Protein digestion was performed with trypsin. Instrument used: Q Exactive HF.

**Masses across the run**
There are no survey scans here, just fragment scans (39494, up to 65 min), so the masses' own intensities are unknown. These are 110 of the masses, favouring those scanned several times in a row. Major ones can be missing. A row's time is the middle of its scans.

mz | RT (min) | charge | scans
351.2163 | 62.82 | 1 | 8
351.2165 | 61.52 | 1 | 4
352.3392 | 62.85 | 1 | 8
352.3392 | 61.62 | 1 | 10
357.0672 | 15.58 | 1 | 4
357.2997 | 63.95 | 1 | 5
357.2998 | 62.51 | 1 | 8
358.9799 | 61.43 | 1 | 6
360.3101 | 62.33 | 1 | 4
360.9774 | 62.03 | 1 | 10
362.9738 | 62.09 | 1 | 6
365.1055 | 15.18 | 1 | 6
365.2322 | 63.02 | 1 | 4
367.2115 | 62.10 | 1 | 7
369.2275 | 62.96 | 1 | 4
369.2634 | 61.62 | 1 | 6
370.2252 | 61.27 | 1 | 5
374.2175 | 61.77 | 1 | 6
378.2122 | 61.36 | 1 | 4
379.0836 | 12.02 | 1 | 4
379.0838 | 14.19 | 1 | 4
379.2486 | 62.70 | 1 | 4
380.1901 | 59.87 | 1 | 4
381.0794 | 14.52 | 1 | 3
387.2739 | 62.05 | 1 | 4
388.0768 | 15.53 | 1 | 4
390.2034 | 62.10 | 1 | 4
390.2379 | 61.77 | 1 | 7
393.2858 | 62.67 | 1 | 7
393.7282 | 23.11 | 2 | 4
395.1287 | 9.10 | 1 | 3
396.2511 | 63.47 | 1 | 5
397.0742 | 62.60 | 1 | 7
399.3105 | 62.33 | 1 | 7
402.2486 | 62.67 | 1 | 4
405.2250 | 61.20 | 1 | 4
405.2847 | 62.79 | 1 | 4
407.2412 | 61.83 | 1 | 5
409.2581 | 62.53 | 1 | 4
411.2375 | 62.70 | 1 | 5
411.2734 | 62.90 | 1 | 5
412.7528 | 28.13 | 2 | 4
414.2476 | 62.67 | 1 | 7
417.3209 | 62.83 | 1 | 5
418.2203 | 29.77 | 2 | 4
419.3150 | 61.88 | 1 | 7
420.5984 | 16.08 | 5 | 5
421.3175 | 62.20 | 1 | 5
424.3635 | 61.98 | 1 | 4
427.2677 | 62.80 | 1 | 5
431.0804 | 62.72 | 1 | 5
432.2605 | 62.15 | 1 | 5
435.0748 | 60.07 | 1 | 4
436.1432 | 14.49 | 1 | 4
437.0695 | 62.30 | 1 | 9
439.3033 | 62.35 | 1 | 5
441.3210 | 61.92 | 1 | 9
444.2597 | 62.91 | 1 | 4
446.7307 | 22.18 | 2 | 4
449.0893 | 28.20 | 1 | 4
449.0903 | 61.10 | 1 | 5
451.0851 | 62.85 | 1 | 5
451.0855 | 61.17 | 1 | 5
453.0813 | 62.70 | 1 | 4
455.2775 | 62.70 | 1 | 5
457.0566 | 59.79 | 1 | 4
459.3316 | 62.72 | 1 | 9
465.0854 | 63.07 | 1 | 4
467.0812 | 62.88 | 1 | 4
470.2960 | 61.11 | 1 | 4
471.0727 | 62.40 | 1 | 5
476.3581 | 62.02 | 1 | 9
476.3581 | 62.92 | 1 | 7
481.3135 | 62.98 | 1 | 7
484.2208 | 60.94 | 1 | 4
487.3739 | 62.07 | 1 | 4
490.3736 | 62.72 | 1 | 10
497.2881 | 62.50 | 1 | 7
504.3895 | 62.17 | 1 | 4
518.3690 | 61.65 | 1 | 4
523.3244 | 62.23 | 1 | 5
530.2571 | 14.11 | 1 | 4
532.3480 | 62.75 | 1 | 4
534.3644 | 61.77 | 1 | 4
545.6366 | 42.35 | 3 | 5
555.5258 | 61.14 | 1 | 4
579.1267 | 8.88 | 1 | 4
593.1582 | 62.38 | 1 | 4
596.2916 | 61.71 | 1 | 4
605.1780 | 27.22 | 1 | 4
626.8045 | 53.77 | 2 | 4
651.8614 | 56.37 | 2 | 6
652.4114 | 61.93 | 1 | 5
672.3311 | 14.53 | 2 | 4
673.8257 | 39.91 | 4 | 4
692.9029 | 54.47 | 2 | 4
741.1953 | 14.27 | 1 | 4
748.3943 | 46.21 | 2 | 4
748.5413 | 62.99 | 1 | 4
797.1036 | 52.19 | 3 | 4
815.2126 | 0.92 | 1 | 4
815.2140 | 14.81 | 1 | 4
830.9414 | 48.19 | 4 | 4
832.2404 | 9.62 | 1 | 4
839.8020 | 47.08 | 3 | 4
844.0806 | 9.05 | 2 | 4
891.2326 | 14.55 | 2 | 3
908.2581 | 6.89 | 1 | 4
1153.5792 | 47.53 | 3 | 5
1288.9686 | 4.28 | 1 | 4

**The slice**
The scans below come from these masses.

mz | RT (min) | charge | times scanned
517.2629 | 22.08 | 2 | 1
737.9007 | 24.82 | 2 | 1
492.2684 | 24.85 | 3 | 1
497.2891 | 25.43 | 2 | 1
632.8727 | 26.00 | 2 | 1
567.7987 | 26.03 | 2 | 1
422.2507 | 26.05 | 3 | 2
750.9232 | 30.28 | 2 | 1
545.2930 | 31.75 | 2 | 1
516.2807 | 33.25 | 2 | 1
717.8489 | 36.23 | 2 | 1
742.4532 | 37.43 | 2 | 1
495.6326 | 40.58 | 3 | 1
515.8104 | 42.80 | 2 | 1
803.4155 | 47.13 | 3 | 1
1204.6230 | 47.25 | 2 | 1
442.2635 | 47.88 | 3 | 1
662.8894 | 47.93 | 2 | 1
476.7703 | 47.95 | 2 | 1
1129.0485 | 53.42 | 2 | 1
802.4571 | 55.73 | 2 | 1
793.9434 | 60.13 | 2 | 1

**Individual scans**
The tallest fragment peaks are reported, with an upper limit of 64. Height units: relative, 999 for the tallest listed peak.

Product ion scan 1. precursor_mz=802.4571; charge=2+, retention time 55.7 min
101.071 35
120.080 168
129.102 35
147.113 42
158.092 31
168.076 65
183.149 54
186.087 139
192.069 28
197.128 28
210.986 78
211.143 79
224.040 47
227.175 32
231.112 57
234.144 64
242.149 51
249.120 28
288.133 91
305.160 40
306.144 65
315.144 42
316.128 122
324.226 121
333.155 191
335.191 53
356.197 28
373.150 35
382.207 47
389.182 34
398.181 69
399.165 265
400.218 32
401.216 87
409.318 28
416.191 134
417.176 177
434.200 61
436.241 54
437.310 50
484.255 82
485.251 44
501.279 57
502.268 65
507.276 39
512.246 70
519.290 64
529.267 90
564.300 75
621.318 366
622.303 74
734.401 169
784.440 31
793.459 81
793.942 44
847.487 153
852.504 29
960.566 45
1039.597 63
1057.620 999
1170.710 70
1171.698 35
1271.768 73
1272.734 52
Best match: QGFTLPLLIGGATTSK
Assignment confidence: 0.99
Marked peaks: a1 (101.071) | imm F (120.080) | y1-H2O (129.102) | y1 (147.113) | a2 (158.092) | b2-H2O (168.076) | LP-CO internal (183.149) | b2 (186.087) | LP internal (211.143) | LL internal (227.175) | y2 (234.144) | GFT-H2O internal (288.133) | a3 (305.160) | GFT internal (306.144) | b3-H2O (315.144) | b3-NH3 (316.128) | LPL internal (324.226) | b3 (333.155) | y3 (335.191) | b4-H2O (416.191) | b4-NH3 (417.176) | b4 (434.200) | y4 (436.241) | LPLL internal (437.310) | y5 (507.276) | y6 (564.300) | y7 (621.318) | y8 (734.401) | precursor-H2O++ (793.459) | precursor-NH3++ (793.942) | y9 (847.487) | b8-H2O (852.504) | y10 (960.566) | y11 (1057.620) | y12 (1170.710) | y13 (1271.768)

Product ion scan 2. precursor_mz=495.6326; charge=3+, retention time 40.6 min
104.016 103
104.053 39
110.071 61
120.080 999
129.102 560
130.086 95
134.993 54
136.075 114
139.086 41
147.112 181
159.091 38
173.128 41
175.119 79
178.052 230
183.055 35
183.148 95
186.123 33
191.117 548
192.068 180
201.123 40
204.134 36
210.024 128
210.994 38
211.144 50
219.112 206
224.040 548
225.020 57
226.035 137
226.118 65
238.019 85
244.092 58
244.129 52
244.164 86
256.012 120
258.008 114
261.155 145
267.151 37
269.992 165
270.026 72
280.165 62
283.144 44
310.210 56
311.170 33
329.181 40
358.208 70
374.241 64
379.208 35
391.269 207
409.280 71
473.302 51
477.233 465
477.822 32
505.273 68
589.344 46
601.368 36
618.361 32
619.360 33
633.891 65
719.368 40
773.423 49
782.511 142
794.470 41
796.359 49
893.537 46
Best match: AFAN(deam)GLKPIVVINK
Assignment confidence: 0.85
Also possible: anything else (0.15)
Marked peaks: imm F (120.080) | y1-H2O (129.102) | y1-NH3 (130.086) | y1 (147.112) | a2 (191.117) | b2 (219.112) | AN(deam)G internal (244.092) | y2-NH3 (244.129) | y2 (261.155) | PIV internal (310.210) | y3 (374.241) | PIVV internal (409.280) | y4 (473.302) | y12++ (633.891) | y7 (782.511)

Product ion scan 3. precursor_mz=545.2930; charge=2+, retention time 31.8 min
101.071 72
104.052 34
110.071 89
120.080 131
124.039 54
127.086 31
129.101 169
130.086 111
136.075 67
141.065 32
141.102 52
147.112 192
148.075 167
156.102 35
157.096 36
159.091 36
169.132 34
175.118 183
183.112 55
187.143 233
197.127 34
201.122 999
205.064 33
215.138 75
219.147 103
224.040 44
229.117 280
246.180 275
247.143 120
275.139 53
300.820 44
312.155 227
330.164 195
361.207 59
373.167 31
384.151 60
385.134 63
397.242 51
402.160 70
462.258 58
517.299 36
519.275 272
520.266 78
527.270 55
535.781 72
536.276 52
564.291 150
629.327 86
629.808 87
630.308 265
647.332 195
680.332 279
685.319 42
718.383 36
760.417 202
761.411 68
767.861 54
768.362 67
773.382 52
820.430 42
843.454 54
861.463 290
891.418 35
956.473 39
Best match: DLTLQGTDVK
Assignment confidence: 0.99
Marked peaks: imm Q (101.071) | y1-H2O (129.101) | y1-NH3 (130.086) | y1 (147.112) | LT-CO internal (187.143) | LT-H2O internal (197.127) | a2 (201.122) | LT internal (215.138) | b2 (229.117) | y2 (246.180) | b3-H2O (312.155) | b3 (330.164) | y3 (361.207) | GTDV internal (373.167) | QGTD internal (402.160) | y4 (462.258) | y5 (519.275) | y6-H2O (629.327) | y6-NH3 (630.308) | y6 (647.332) | y7 (760.417) | y8-H2O (843.454) | y8 (861.463)

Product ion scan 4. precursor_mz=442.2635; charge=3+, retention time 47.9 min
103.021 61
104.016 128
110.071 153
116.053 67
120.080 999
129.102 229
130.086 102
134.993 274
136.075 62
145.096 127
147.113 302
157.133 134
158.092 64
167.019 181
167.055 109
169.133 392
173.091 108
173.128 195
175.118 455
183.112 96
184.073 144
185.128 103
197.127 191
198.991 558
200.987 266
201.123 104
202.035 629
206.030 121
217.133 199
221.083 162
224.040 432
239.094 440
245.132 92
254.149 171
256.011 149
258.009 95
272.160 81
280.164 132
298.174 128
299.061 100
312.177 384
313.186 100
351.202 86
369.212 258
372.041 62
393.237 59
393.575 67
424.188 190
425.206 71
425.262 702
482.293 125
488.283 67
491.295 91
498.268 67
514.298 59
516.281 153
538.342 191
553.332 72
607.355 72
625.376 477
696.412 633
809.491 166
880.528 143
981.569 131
Best match: FPVTAIASILHR
Assignment confidence: 0.99
Marked peaks: imm H (110.071) | imm F (120.080) | TA-CO internal (145.096) | AI-CO internal (157.133) | y1-NH3 (158.092) | PV-CO internal (169.133) | TA internal (173.091) | VT-CO internal (173.128) | y1 (175.118) | VT-H2O internal (183.112) | AI internal (185.128) | PV internal (197.127) | VT internal (201.123) | a2 (217.133) | b2 (245.132) | VTA-H2O internal (254.149) | VTA internal (272.160) | PVT-H2O internal (280.164) | PVT internal (298.174) | y2 (312.177) | PVTA internal (369.212) | y11+++ (393.237) | y11+++ isotope (393.575) | y3 (425.262) | y9-H2O++ (482.293) | a5 (488.283) | y9++ (491.295) | b5-H2O (498.268) | b5 (516.281) | y4 (538.342) | PVTAIA internal (553.332) | y5 (625.376) | y6 (696.412) | y7 (809.491) | y8 (880.528) | y9 (981.569)

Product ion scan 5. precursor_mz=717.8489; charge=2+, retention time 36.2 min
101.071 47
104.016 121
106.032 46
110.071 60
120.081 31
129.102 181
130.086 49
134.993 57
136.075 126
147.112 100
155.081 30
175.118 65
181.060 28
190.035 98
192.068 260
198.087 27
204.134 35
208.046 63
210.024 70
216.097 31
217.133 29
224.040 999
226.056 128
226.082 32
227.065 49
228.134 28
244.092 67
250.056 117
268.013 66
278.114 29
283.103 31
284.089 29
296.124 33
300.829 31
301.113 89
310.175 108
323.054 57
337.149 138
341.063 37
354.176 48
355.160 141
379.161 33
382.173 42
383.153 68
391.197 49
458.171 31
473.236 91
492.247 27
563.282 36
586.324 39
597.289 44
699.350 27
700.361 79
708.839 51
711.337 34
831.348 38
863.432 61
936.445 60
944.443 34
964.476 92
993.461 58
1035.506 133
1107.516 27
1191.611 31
Best match: QDGVATYNLYYK
Assignment confidence: 0.99
Marked peaks: a1 (101.071) | y1-H2O (129.102) | y1-NH3 (130.086) | imm Y (136.075) | y1 (147.112) | a2 (216.097) | b2-H2O (226.082) | b2-NH3 (227.065) | GVA internal (228.134) | b2 (244.092) | b3-H2O (283.103) | b3-NH3 (284.089) | b3 (301.113) | y2 (310.175) | TYN internal (379.161) | b4-H2O (382.173) | b4-NH3 (383.153) | YNL internal (391.197) | y3 (473.236) | TYNL internal (492.247) | y4 (586.324) | y5 (700.361) | precursor-H2O++ (708.839) | b8-H2O (831.348) | y6 (863.432) | b9-H2O (944.443) | y7 (964.476) | y8 (1035.506) | b10-H2O (1107.516) | y10 (1191.611)

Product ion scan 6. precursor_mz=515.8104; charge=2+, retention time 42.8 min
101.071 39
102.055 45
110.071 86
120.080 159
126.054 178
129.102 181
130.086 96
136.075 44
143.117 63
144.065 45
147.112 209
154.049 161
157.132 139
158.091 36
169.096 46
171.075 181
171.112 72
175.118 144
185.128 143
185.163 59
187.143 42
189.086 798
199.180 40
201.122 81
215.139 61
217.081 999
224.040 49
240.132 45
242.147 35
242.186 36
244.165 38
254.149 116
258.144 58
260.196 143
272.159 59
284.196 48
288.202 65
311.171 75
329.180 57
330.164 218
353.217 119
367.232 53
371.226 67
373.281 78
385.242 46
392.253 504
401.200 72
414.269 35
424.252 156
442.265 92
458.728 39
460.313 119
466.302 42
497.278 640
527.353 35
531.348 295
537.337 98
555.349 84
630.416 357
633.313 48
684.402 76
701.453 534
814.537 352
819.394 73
Best match: SELAVASLIK
Assignment confidence: 0.99
Marked peaks: imm E (102.055) | y1-H2O (129.102) | y1-NH3 (130.086) | AV-CO internal (143.117) | y1 (147.112) | LA-CO internal (157.132) | AV internal (171.112) | LA internal (185.128) | a2 (189.086) | SL internal (201.122) | b2 (217.081) | VAS-H2O internal (240.132) | AVA internal (242.147) | y2-H2O (242.186) | ASL-H2O internal (254.149) | VAS internal (258.144) | y2 (260.196) | ASL internal (272.159) | LAV internal (284.196) | AVAS internal (329.180) | b3 (330.164) | VASL internal (371.226) | y3 (373.281) | ASLI internal (385.242) | b4 (401.200) | y4 (460.313) | y5 (531.348) | y6 (630.416) | y7 (701.453) | y8 (814.537)

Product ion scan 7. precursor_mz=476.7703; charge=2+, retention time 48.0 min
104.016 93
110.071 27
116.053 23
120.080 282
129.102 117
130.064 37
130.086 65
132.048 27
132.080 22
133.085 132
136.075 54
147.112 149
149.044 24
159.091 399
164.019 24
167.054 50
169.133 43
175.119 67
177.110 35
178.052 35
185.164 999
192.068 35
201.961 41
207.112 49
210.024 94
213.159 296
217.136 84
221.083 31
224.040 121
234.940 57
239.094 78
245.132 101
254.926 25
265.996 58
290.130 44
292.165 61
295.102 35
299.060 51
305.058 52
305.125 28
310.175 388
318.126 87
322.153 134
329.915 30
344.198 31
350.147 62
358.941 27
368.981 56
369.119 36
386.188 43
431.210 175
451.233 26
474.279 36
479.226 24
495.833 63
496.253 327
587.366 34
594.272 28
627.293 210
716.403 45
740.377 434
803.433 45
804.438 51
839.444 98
Best match: LVLMWYK
Assignment confidence: 0.99
Marked peaks: y1-H2O (129.102) | y1-NH3 (130.086) | imm Y (136.075) | y1 (147.112) | imm W (159.091) | a2 (185.164) | b2 (213.159) | LM-CO internal (217.136) | LM internal (245.132) | MW-CO internal (290.130) | y2-H2O (292.165) | y2 (310.175) | MW internal (318.126) | WY-CO internal (322.153) | VLM internal (344.198) | WY internal (350.147) | LMW internal (431.210) | y3-NH3 (479.226) | y3 (496.253) | LMWY internal (594.272) | y4 (627.293) | y5 (740.377) | y6 (839.444)

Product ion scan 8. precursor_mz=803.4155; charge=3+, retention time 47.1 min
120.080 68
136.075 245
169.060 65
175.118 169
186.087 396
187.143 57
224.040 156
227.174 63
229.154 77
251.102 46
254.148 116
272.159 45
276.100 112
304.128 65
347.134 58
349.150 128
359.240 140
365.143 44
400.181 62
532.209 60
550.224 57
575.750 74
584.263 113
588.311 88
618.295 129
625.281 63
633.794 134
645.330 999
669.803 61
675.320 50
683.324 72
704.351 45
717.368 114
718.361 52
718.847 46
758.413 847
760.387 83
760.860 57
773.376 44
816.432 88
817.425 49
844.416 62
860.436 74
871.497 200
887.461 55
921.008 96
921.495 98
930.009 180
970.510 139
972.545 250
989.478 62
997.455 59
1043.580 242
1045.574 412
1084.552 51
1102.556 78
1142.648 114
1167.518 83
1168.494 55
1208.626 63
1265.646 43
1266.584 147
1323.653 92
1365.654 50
Best match: ANYSNPPSHGAAVVATILGNDALR
Assignment confidence: 0.99
Marked peaks: imm Y (136.075) | b2-NH3 (169.060) | y1 (175.118) | b2 (186.087) | IL internal (227.174) | YS internal (251.102) | VAT-H2O internal (254.148) | VAT internal (272.159) | NYS-H2O internal (347.134) | b3 (349.150) | y3 (359.240) | NYS internal (365.143) | LGND internal (400.181) | b5-H2O (532.209) | b5 (550.224) | b12-NH3++ (575.750) | b12++ (584.263) | y5 (588.311) | b13-NH3++ (625.281) | b13++ (633.794) | y6 (645.330) | b14++ (683.324) | b15++ (718.847) | y7 (758.413) | b16-NH3++ (760.860) | y8 (871.497) | y19-H2O++ (921.008) | y19-NH3++ (921.495) | y19++ (930.009) | y9 (972.545) | y10 (1043.580) | y11 (1142.648) | b12 (1167.518) | b13 (1266.584) | b14 (1365.654)

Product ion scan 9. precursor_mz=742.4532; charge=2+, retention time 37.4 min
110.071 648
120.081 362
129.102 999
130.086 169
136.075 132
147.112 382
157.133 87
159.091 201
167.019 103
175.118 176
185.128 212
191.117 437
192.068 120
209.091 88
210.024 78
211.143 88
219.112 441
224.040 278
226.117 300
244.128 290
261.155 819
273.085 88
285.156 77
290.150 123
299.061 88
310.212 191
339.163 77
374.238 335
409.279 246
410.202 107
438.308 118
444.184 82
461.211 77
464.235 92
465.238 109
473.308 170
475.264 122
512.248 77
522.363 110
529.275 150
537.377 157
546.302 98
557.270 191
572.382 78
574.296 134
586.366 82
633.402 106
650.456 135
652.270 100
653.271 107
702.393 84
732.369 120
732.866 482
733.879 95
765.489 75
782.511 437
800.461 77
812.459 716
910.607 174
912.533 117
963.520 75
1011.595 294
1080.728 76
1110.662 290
Against scan 2, this peptide measures about 0.98 Da lighter. Shared peaks include scan 2's b2, y1, y2, y3, y4 and y7. Shifted by that mass, divided by the ion's charge: that scan's y12++ to 633.402.
Best match: AFANGLKPIVVINK
Assignment confidence: 0.99
Marked peaks: imm F (120.081) | y1-H2O (129.102) | y1-NH3 (130.086) | y1 (147.112) | a2 (191.117) | PI internal (211.143) | b2 (219.112) | y2-NH3 (244.128) | y2 (261.155) | NGL internal (285.156) | b3 (290.150) | PIV internal (310.212) | y3 (374.238) | PIVV internal (409.279) | KPIV internal (438.308) | b5-NH3 (444.184) | b5 (461.211) | y4 (473.308) | PIVVI internal (522.363) | a6 (546.302) | b6-NH3 (557.270) | y5 (572.382) | b6 (574.296) | y12++ (633.402) | b7 (702.393) | y7-NH3 (765.489) | y7 (782.511) | y8 (910.607) | b9 (912.533) | b10 (1011.595) | b11 (1110.662)

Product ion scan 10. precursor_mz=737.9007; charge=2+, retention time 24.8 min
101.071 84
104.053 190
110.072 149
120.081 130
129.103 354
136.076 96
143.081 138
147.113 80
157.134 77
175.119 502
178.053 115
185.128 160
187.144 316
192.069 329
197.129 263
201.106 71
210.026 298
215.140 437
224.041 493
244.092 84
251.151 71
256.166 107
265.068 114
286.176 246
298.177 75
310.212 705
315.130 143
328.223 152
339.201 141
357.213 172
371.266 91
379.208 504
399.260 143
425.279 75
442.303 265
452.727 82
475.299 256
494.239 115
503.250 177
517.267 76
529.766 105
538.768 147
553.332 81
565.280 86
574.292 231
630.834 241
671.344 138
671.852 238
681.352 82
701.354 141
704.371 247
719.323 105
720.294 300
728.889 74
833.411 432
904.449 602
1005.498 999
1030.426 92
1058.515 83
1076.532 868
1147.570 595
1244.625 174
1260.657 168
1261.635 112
Best match: LTLAATAENDTAKR
Assignment confidence: 0.90
Marked peaks: AA internal (143.081) | LA-CO internal (157.134) | y1 (175.119) | LA internal (185.128) | a2 (187.144) | b2-H2O (197.129) | b2 (215.140) | EN internal (244.092) | LAA internal (256.166) | TLA internal (286.176) | b3-H2O (310.212) | AEN internal (315.130) | b3 (328.223) | TLAA internal (357.213) | a4 (371.266) | b4 (399.260) | y8++ (452.727) | y4 (475.299) | y9++ (503.250) | y10-H2O++ (529.766) | y10++ (538.768) | b6-H2O (553.332) | y11-H2O++ (565.280) | y11++ (574.292) | y12++ (630.834) | y13++ (681.352) | y6 (704.371) | precursor-H2O++ (728.889) | y7 (833.411) | y8 (904.449) | y9 (1005.498) | y10-H2O (1058.515) | y10 (1076.532) | y11 (1147.570) | y12 (1260.657)

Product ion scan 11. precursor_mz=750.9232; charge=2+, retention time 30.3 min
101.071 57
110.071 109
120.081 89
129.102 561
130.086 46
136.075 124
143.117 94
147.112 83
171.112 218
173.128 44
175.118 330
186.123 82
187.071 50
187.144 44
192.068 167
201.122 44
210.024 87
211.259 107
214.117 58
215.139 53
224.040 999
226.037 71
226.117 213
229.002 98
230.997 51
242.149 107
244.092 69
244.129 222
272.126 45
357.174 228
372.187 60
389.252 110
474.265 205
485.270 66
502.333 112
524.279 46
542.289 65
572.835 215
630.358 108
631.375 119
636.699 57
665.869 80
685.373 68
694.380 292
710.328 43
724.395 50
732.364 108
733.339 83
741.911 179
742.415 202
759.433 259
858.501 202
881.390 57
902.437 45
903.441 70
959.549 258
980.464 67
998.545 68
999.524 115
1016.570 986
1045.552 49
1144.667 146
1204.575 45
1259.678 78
Best match: IGADKGTVQEITLR
Assignment confidence: 0.99
Marked peaks: imm Q (101.071) | a2 (143.117) | b2 (171.112) | TV-CO internal (173.128) | y1 (175.118) | KG internal (186.123) | AD internal (187.071) | IT-CO internal (187.144) | TV internal (201.122) | IT internal (215.139) | b3 (242.149) | GAD internal (244.092) | DK internal (244.129) | b4 (357.174) | GADK internal (372.187) | y3 (389.252) | b5 (485.270) | y4 (502.333) | b6-H2O (524.279) | b6 (542.289) | y10++ (572.835) | y5 (631.375) | y12++ (665.869) | y13-H2O++ (685.373) | y13++ (694.380) | b8-H2O (724.395) | precursor-H2O++ (741.911) | b8 (742.415) | y6 (759.433) | y7 (858.501) | y8 (959.549) | y9 (1016.570) | y10 (1144.667) | y11 (1259.678)

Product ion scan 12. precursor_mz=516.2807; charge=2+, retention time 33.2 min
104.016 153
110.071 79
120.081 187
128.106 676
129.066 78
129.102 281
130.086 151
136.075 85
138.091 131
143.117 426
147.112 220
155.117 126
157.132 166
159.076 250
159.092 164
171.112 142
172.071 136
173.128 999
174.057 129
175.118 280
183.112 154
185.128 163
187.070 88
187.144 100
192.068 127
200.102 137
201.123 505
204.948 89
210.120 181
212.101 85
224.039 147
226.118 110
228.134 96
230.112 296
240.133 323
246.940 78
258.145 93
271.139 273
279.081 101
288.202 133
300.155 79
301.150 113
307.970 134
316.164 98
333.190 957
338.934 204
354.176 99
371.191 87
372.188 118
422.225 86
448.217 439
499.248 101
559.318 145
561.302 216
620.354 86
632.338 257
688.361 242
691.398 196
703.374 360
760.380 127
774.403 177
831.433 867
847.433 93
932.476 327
Best match: VTGAAAIDWK
Assignment confidence: 0.99
Marked peaks: GA internal (129.066) | y1-H2O (129.102) | y1-NH3 (130.086) | y1 (147.112) | AI-CO internal (157.132) | TG internal (159.076) | imm W (159.092) | a2 (173.128) | b2-H2O (183.112) | AI internal (185.128) | GAA internal (200.102) | b2 (201.123) | TGA-H2O internal (212.101) | TGA internal (230.112) | b3-H2O (240.133) | b3 (258.145) | GAAA internal (271.139) | AID internal (300.155) | TGAA internal (301.150) | y2-NH3 (316.164) | y2 (333.190) | AAID internal (371.191) | y3 (448.217) | y4 (561.302) | y5 (632.338) | y6 (703.374) | y8 (831.433) | y9 (932.476)

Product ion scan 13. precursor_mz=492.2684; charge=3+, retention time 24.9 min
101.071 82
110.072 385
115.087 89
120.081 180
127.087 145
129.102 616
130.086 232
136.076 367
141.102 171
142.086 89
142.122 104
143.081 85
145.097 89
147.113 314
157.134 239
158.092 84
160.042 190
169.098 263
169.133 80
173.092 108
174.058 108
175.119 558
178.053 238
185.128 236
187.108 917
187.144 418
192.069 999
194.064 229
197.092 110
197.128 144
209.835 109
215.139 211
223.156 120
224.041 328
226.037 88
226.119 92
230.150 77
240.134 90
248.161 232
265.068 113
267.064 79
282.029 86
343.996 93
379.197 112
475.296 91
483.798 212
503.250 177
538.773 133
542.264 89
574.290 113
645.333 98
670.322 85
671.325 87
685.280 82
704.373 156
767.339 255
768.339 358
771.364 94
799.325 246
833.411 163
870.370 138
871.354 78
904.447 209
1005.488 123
The same neutral mass as scan 10, at another charge and at about the same time. Shared peaks include that scan's y4, y6, y7, y8, y9, y9++, y10++ and y11++.
Best match: LTLAATAENDTAKR
Assignment confidence: 0.99
Marked peaks: y1-NH3 (158.092) | y1 (175.119) | a2 (187.144) | b2-H2O (197.128) | b2 (215.139) | y4 (475.296) | y9++ (503.250) | y10++ (538.773) | y11++ (574.290) | y6 (704.373) | y7 (833.411) | y8 (904.447) | y9 (1005.488)

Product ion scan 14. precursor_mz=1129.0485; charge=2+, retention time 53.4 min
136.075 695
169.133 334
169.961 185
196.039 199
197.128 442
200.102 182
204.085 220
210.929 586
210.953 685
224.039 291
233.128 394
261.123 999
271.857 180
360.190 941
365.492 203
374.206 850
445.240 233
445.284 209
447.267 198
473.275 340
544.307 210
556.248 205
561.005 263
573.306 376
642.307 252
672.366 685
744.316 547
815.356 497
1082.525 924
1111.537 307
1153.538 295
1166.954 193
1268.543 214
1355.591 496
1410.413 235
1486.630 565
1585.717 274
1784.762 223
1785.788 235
Best match: VPYIAQVMSDAPAVASTDYMK
Assignment confidence: 0.99
Marked peaks: imm Y (136.075) | a2 (169.133) | b2 (197.128) | AQ internal (200.102) | y2-NH3 (261.123) | b3 (360.190) | PYI internal (374.206) | PYIA internal (445.240) | b4 (473.275) | b5 (544.307) | y4 (556.248) | b6 (672.366) | y6 (744.316) | y7 (815.356) | y10 (1082.525) | y11 (1153.538) | y13 (1355.591) | y14 (1486.630) | y15 (1585.717)

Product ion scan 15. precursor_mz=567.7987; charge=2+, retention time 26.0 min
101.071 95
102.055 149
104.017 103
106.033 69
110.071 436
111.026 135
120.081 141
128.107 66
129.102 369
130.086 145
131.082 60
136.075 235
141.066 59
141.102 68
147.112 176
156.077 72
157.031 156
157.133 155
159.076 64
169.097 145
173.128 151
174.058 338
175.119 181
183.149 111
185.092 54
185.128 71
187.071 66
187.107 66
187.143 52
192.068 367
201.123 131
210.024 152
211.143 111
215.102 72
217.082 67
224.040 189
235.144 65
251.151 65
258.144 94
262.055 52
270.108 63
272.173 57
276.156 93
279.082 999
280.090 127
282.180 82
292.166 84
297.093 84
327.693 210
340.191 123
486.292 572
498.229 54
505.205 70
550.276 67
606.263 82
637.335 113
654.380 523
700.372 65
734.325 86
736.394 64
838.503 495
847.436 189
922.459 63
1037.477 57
Best match: no reliable match

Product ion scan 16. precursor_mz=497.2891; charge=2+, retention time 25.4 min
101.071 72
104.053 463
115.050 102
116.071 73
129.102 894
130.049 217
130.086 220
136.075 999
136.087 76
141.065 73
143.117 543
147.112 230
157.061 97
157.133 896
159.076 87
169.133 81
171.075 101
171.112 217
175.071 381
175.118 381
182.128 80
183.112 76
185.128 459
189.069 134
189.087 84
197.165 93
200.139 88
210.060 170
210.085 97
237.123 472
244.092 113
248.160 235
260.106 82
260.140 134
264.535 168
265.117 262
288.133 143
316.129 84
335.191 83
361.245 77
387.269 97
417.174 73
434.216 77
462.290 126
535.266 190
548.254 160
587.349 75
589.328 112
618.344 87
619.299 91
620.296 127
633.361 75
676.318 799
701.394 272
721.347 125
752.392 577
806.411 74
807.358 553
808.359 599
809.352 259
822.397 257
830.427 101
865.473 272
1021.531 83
Best match: unidentified

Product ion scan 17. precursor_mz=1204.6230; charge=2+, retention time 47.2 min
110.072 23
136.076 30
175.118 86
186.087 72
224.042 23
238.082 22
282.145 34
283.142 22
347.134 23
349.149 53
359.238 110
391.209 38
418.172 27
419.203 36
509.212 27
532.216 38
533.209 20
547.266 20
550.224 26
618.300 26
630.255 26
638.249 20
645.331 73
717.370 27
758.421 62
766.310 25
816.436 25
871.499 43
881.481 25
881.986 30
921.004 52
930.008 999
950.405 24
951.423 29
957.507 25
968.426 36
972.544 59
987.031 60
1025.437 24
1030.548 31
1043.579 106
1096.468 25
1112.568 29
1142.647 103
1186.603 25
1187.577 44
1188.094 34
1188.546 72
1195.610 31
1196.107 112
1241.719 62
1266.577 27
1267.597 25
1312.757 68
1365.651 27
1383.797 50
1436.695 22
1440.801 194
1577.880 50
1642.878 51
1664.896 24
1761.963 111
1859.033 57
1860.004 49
The same neutral mass as scan 8, at another charge and at about the same time. Shared peaks include scan 8's y3, y6, y7, y8, y9, y10, y11 and y19++.
Best match: ANYSNPPSHGAAVVATILGNDALR
Assignment confidence: 0.99
Marked peaks: imm H (110.072) | imm Y (136.076) | y1 (175.118) | b2 (186.087) | PPS internal (282.145) | b3 (349.149) | y3 (359.238) | b4-H2O (418.172) | PPSH internal (419.203) | b5-H2O (532.216) | b5 (550.224) | b6-NH3 (630.255) | y6 (645.331) | y7 (758.421) | y8 (871.499) | y18++ (881.481) | y18++ isotope (881.986) | y19-H2O++ (921.004) | y19++ (930.008) | b9-H2O (950.405) | b9 (968.426) | y9 (972.544) | y20++ (987.031) | b10 (1025.437) | y21++ (1030.548) | y10 (1043.579) | b11 (1096.468) | y11 (1142.647) | precursor-H2O++ (1195.610) | precursor-NH3++ (1196.107) | y12 (1241.719) | b13 (1266.577) | y13 (1312.757) | b14 (1365.651) | y14 (1383.797) | b15 (1436.695) | y15 (1440.801) | y16 (1577.880) | y17 (1664.896) | y18 (1761.963) | y19 (1859.033)

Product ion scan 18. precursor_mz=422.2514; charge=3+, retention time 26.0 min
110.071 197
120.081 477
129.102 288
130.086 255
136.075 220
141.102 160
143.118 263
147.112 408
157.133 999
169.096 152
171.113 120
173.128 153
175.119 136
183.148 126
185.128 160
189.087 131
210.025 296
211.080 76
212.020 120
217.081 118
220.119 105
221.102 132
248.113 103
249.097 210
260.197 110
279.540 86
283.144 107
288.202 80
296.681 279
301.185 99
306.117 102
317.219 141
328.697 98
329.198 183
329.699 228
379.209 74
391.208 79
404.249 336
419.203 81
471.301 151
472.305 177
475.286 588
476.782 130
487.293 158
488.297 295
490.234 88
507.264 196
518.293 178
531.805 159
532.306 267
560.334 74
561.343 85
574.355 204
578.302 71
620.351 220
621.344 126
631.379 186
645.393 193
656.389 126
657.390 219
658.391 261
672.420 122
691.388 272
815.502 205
Best match: AIQHGLAVASGIK
Assignment confidence: 0.99
Marked peaks: imm H (110.071) | y1-H2O (129.102) | y1-NH3 (130.086) | GL-CO internal (143.118) | y1 (147.112) | a2 (157.133) | GL internal (171.113) | b2 (185.128) | y2 (260.197) | y3 (317.219) | IQH internal (379.209) | y4 (404.249) | y5 (475.286) | y10++ (476.782) | b5 (507.264) | y11-H2O++ (531.805) | y6 (574.355) | b6 (620.351) | y7 (645.393) | b7 (691.388) | y9 (815.502)

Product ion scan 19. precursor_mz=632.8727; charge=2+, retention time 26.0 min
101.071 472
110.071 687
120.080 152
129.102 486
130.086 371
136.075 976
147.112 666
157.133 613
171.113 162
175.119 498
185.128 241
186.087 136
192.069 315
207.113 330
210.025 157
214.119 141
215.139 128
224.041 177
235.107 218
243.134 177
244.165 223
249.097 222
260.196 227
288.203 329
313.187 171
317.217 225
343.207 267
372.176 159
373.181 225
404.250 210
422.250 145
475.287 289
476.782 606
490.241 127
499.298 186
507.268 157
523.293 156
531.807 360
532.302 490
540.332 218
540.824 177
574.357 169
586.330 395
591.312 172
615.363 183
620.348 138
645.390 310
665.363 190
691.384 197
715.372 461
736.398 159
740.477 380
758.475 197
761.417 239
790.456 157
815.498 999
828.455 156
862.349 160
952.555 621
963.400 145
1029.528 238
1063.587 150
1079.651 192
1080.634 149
The same neutral mass as scan 18, in a different charge state and at about the same time. Shared peaks include that scan's y2, y3, y4, y5, y6, y7, y9 and y10++.
Best match: AIQHGLAVASGIK
Assignment confidence: 0.99
Marked peaks: imm Q (101.071) | imm H (110.071) | y1-H2O (129.102) | y1-NH3 (130.086) | y1 (147.112) | a2 (157.133) | GL internal (171.113) | b2 (185.128) | y2 (260.196) | b3 (313.187) | y3 (317.217) | y4 (404.250) | y5 (475.287) | y10++ (476.782) | b5-NH3 (490.241) | b5 (507.268) | y11-H2O++ (531.807) | y11-NH3++ (532.302) | y6 (574.357) | b6 (620.348) | y7 (645.390) | b7 (691.384) | y8 (758.475) | b8 (790.456) | y9 (815.498) | y10 (952.555) | y11-NH3 (1063.587)

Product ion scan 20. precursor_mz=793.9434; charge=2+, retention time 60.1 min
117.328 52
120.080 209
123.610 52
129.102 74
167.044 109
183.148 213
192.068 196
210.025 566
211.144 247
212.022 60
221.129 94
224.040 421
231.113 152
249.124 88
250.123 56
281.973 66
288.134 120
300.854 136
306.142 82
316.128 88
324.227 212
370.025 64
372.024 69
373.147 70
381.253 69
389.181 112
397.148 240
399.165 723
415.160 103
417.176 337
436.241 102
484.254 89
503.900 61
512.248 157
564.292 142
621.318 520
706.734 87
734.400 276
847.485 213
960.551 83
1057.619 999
Against scan 1, this peptide measures about 17.03 Da lighter. Shared peaks include that scan's y4, y6, y7, y8, y9 and y11. Moved by the same mass: that scan's b3 to 316.128, b4 to 417.176.
Best match: (pyro)-QGFTLPLLIGGATTSK
Assignment confidence: 0.99
Marked peaks: imm F (120.080) | y1-H2O (129.102) | LP-CO internal (183.148) | LP internal (211.144) | FT-CO internal (221.129) | FT-H2O internal (231.113) | FT internal (249.124) | a3 (288.134) | GFT internal (306.142) | b3 (316.128) | LPL internal (324.227) | a4 (389.181) | b4-H2O (399.165) | b4 (417.176) | y4 (436.241) | b5-H2O (512.248) | y6 (564.292) | y7 (621.318) | y8 (734.400) | y9 (847.485) | y11 (1057.619)

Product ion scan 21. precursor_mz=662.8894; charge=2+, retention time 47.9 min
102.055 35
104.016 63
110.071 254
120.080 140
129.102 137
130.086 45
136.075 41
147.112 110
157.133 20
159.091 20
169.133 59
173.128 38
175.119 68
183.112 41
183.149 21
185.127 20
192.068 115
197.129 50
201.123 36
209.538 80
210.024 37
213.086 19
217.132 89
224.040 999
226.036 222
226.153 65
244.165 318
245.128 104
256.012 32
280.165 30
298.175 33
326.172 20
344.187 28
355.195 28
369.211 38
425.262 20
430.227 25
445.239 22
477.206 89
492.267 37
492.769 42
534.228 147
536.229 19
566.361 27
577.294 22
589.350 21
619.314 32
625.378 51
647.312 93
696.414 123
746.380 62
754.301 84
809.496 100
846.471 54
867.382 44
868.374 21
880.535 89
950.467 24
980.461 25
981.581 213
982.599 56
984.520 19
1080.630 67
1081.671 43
The same neutral mass as scan 4, at another charge and at about the same time. Shared peaks include scan 4's b2, y1, y3, y5, y6, y7, y8 and y9.
Best match: FPVTAIASILHR
Assignment confidence: 0.99
Marked peaks: imm H (110.071) | imm F (120.080) | y1 (175.119) | a2 (217.132) | b2 (245.128) | PVT-H2O internal (280.165) | PVT internal (298.175) | PVTA internal (369.211) | y3 (425.262) | b4 (445.239) | y11++ (589.350) | y5 (625.378) | y6 (696.414) | y7 (809.496) | y8 (880.535) | y9 (981.581)

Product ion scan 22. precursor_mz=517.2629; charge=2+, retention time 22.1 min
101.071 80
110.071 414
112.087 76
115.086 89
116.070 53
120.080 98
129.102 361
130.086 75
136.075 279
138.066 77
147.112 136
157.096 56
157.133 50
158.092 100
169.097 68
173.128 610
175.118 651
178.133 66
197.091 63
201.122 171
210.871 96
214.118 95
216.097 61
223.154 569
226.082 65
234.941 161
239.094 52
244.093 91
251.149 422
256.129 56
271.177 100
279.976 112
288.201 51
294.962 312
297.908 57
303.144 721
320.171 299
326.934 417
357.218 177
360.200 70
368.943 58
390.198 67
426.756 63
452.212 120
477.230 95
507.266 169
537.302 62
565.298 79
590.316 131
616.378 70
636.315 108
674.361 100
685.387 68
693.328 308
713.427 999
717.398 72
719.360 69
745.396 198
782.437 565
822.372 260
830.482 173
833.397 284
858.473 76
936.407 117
Best match: SINELSGGEK
Assignment confidence: 0.90
Marked peaks: y1-H2O (129.102) | y1-NH3 (130.086) | y1 (147.112) | a2 (173.128) | b2 (201.122) | y4 (390.198) | y5 (477.230) | y6 (590.316) | y7 (719.360) | y8 (833.397)

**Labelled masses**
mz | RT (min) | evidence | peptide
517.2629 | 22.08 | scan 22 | SINELSGGEK
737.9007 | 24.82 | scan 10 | LTLAATAENDTAKR
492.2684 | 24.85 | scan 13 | LTLAATAENDTAKR
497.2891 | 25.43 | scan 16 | no label
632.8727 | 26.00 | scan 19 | AIQHGLAVASGIK
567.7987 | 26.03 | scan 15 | no label
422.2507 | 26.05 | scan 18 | AIQHGLAVASGIK
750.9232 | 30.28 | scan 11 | IGADKGTVQEITLR
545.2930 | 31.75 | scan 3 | DLTLQGTDVK
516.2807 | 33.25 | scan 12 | VTGAAAIDWK
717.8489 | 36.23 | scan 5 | QDGVATYNLYYK
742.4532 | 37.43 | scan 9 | AFANGLKPIVVINK
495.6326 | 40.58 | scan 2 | AFAN(deam)GLKPIVVINK
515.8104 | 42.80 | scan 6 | SELAVASLIK
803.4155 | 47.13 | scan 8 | ANYSNPPSHGAAVVATILGNDALR
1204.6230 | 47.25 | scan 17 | ANYSNPPSHGAAVVATILGNDALR
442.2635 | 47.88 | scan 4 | FPVTAIASILHR
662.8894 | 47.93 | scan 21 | FPVTAIASILHR
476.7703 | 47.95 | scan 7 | LVLMWYK
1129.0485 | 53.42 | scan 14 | VPYIAQVMSDAPAVASTDYMK
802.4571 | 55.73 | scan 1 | QGFTLPLLIGGATTSK
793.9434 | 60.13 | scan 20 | (pyro)-QGFTLPLLIGGATTSK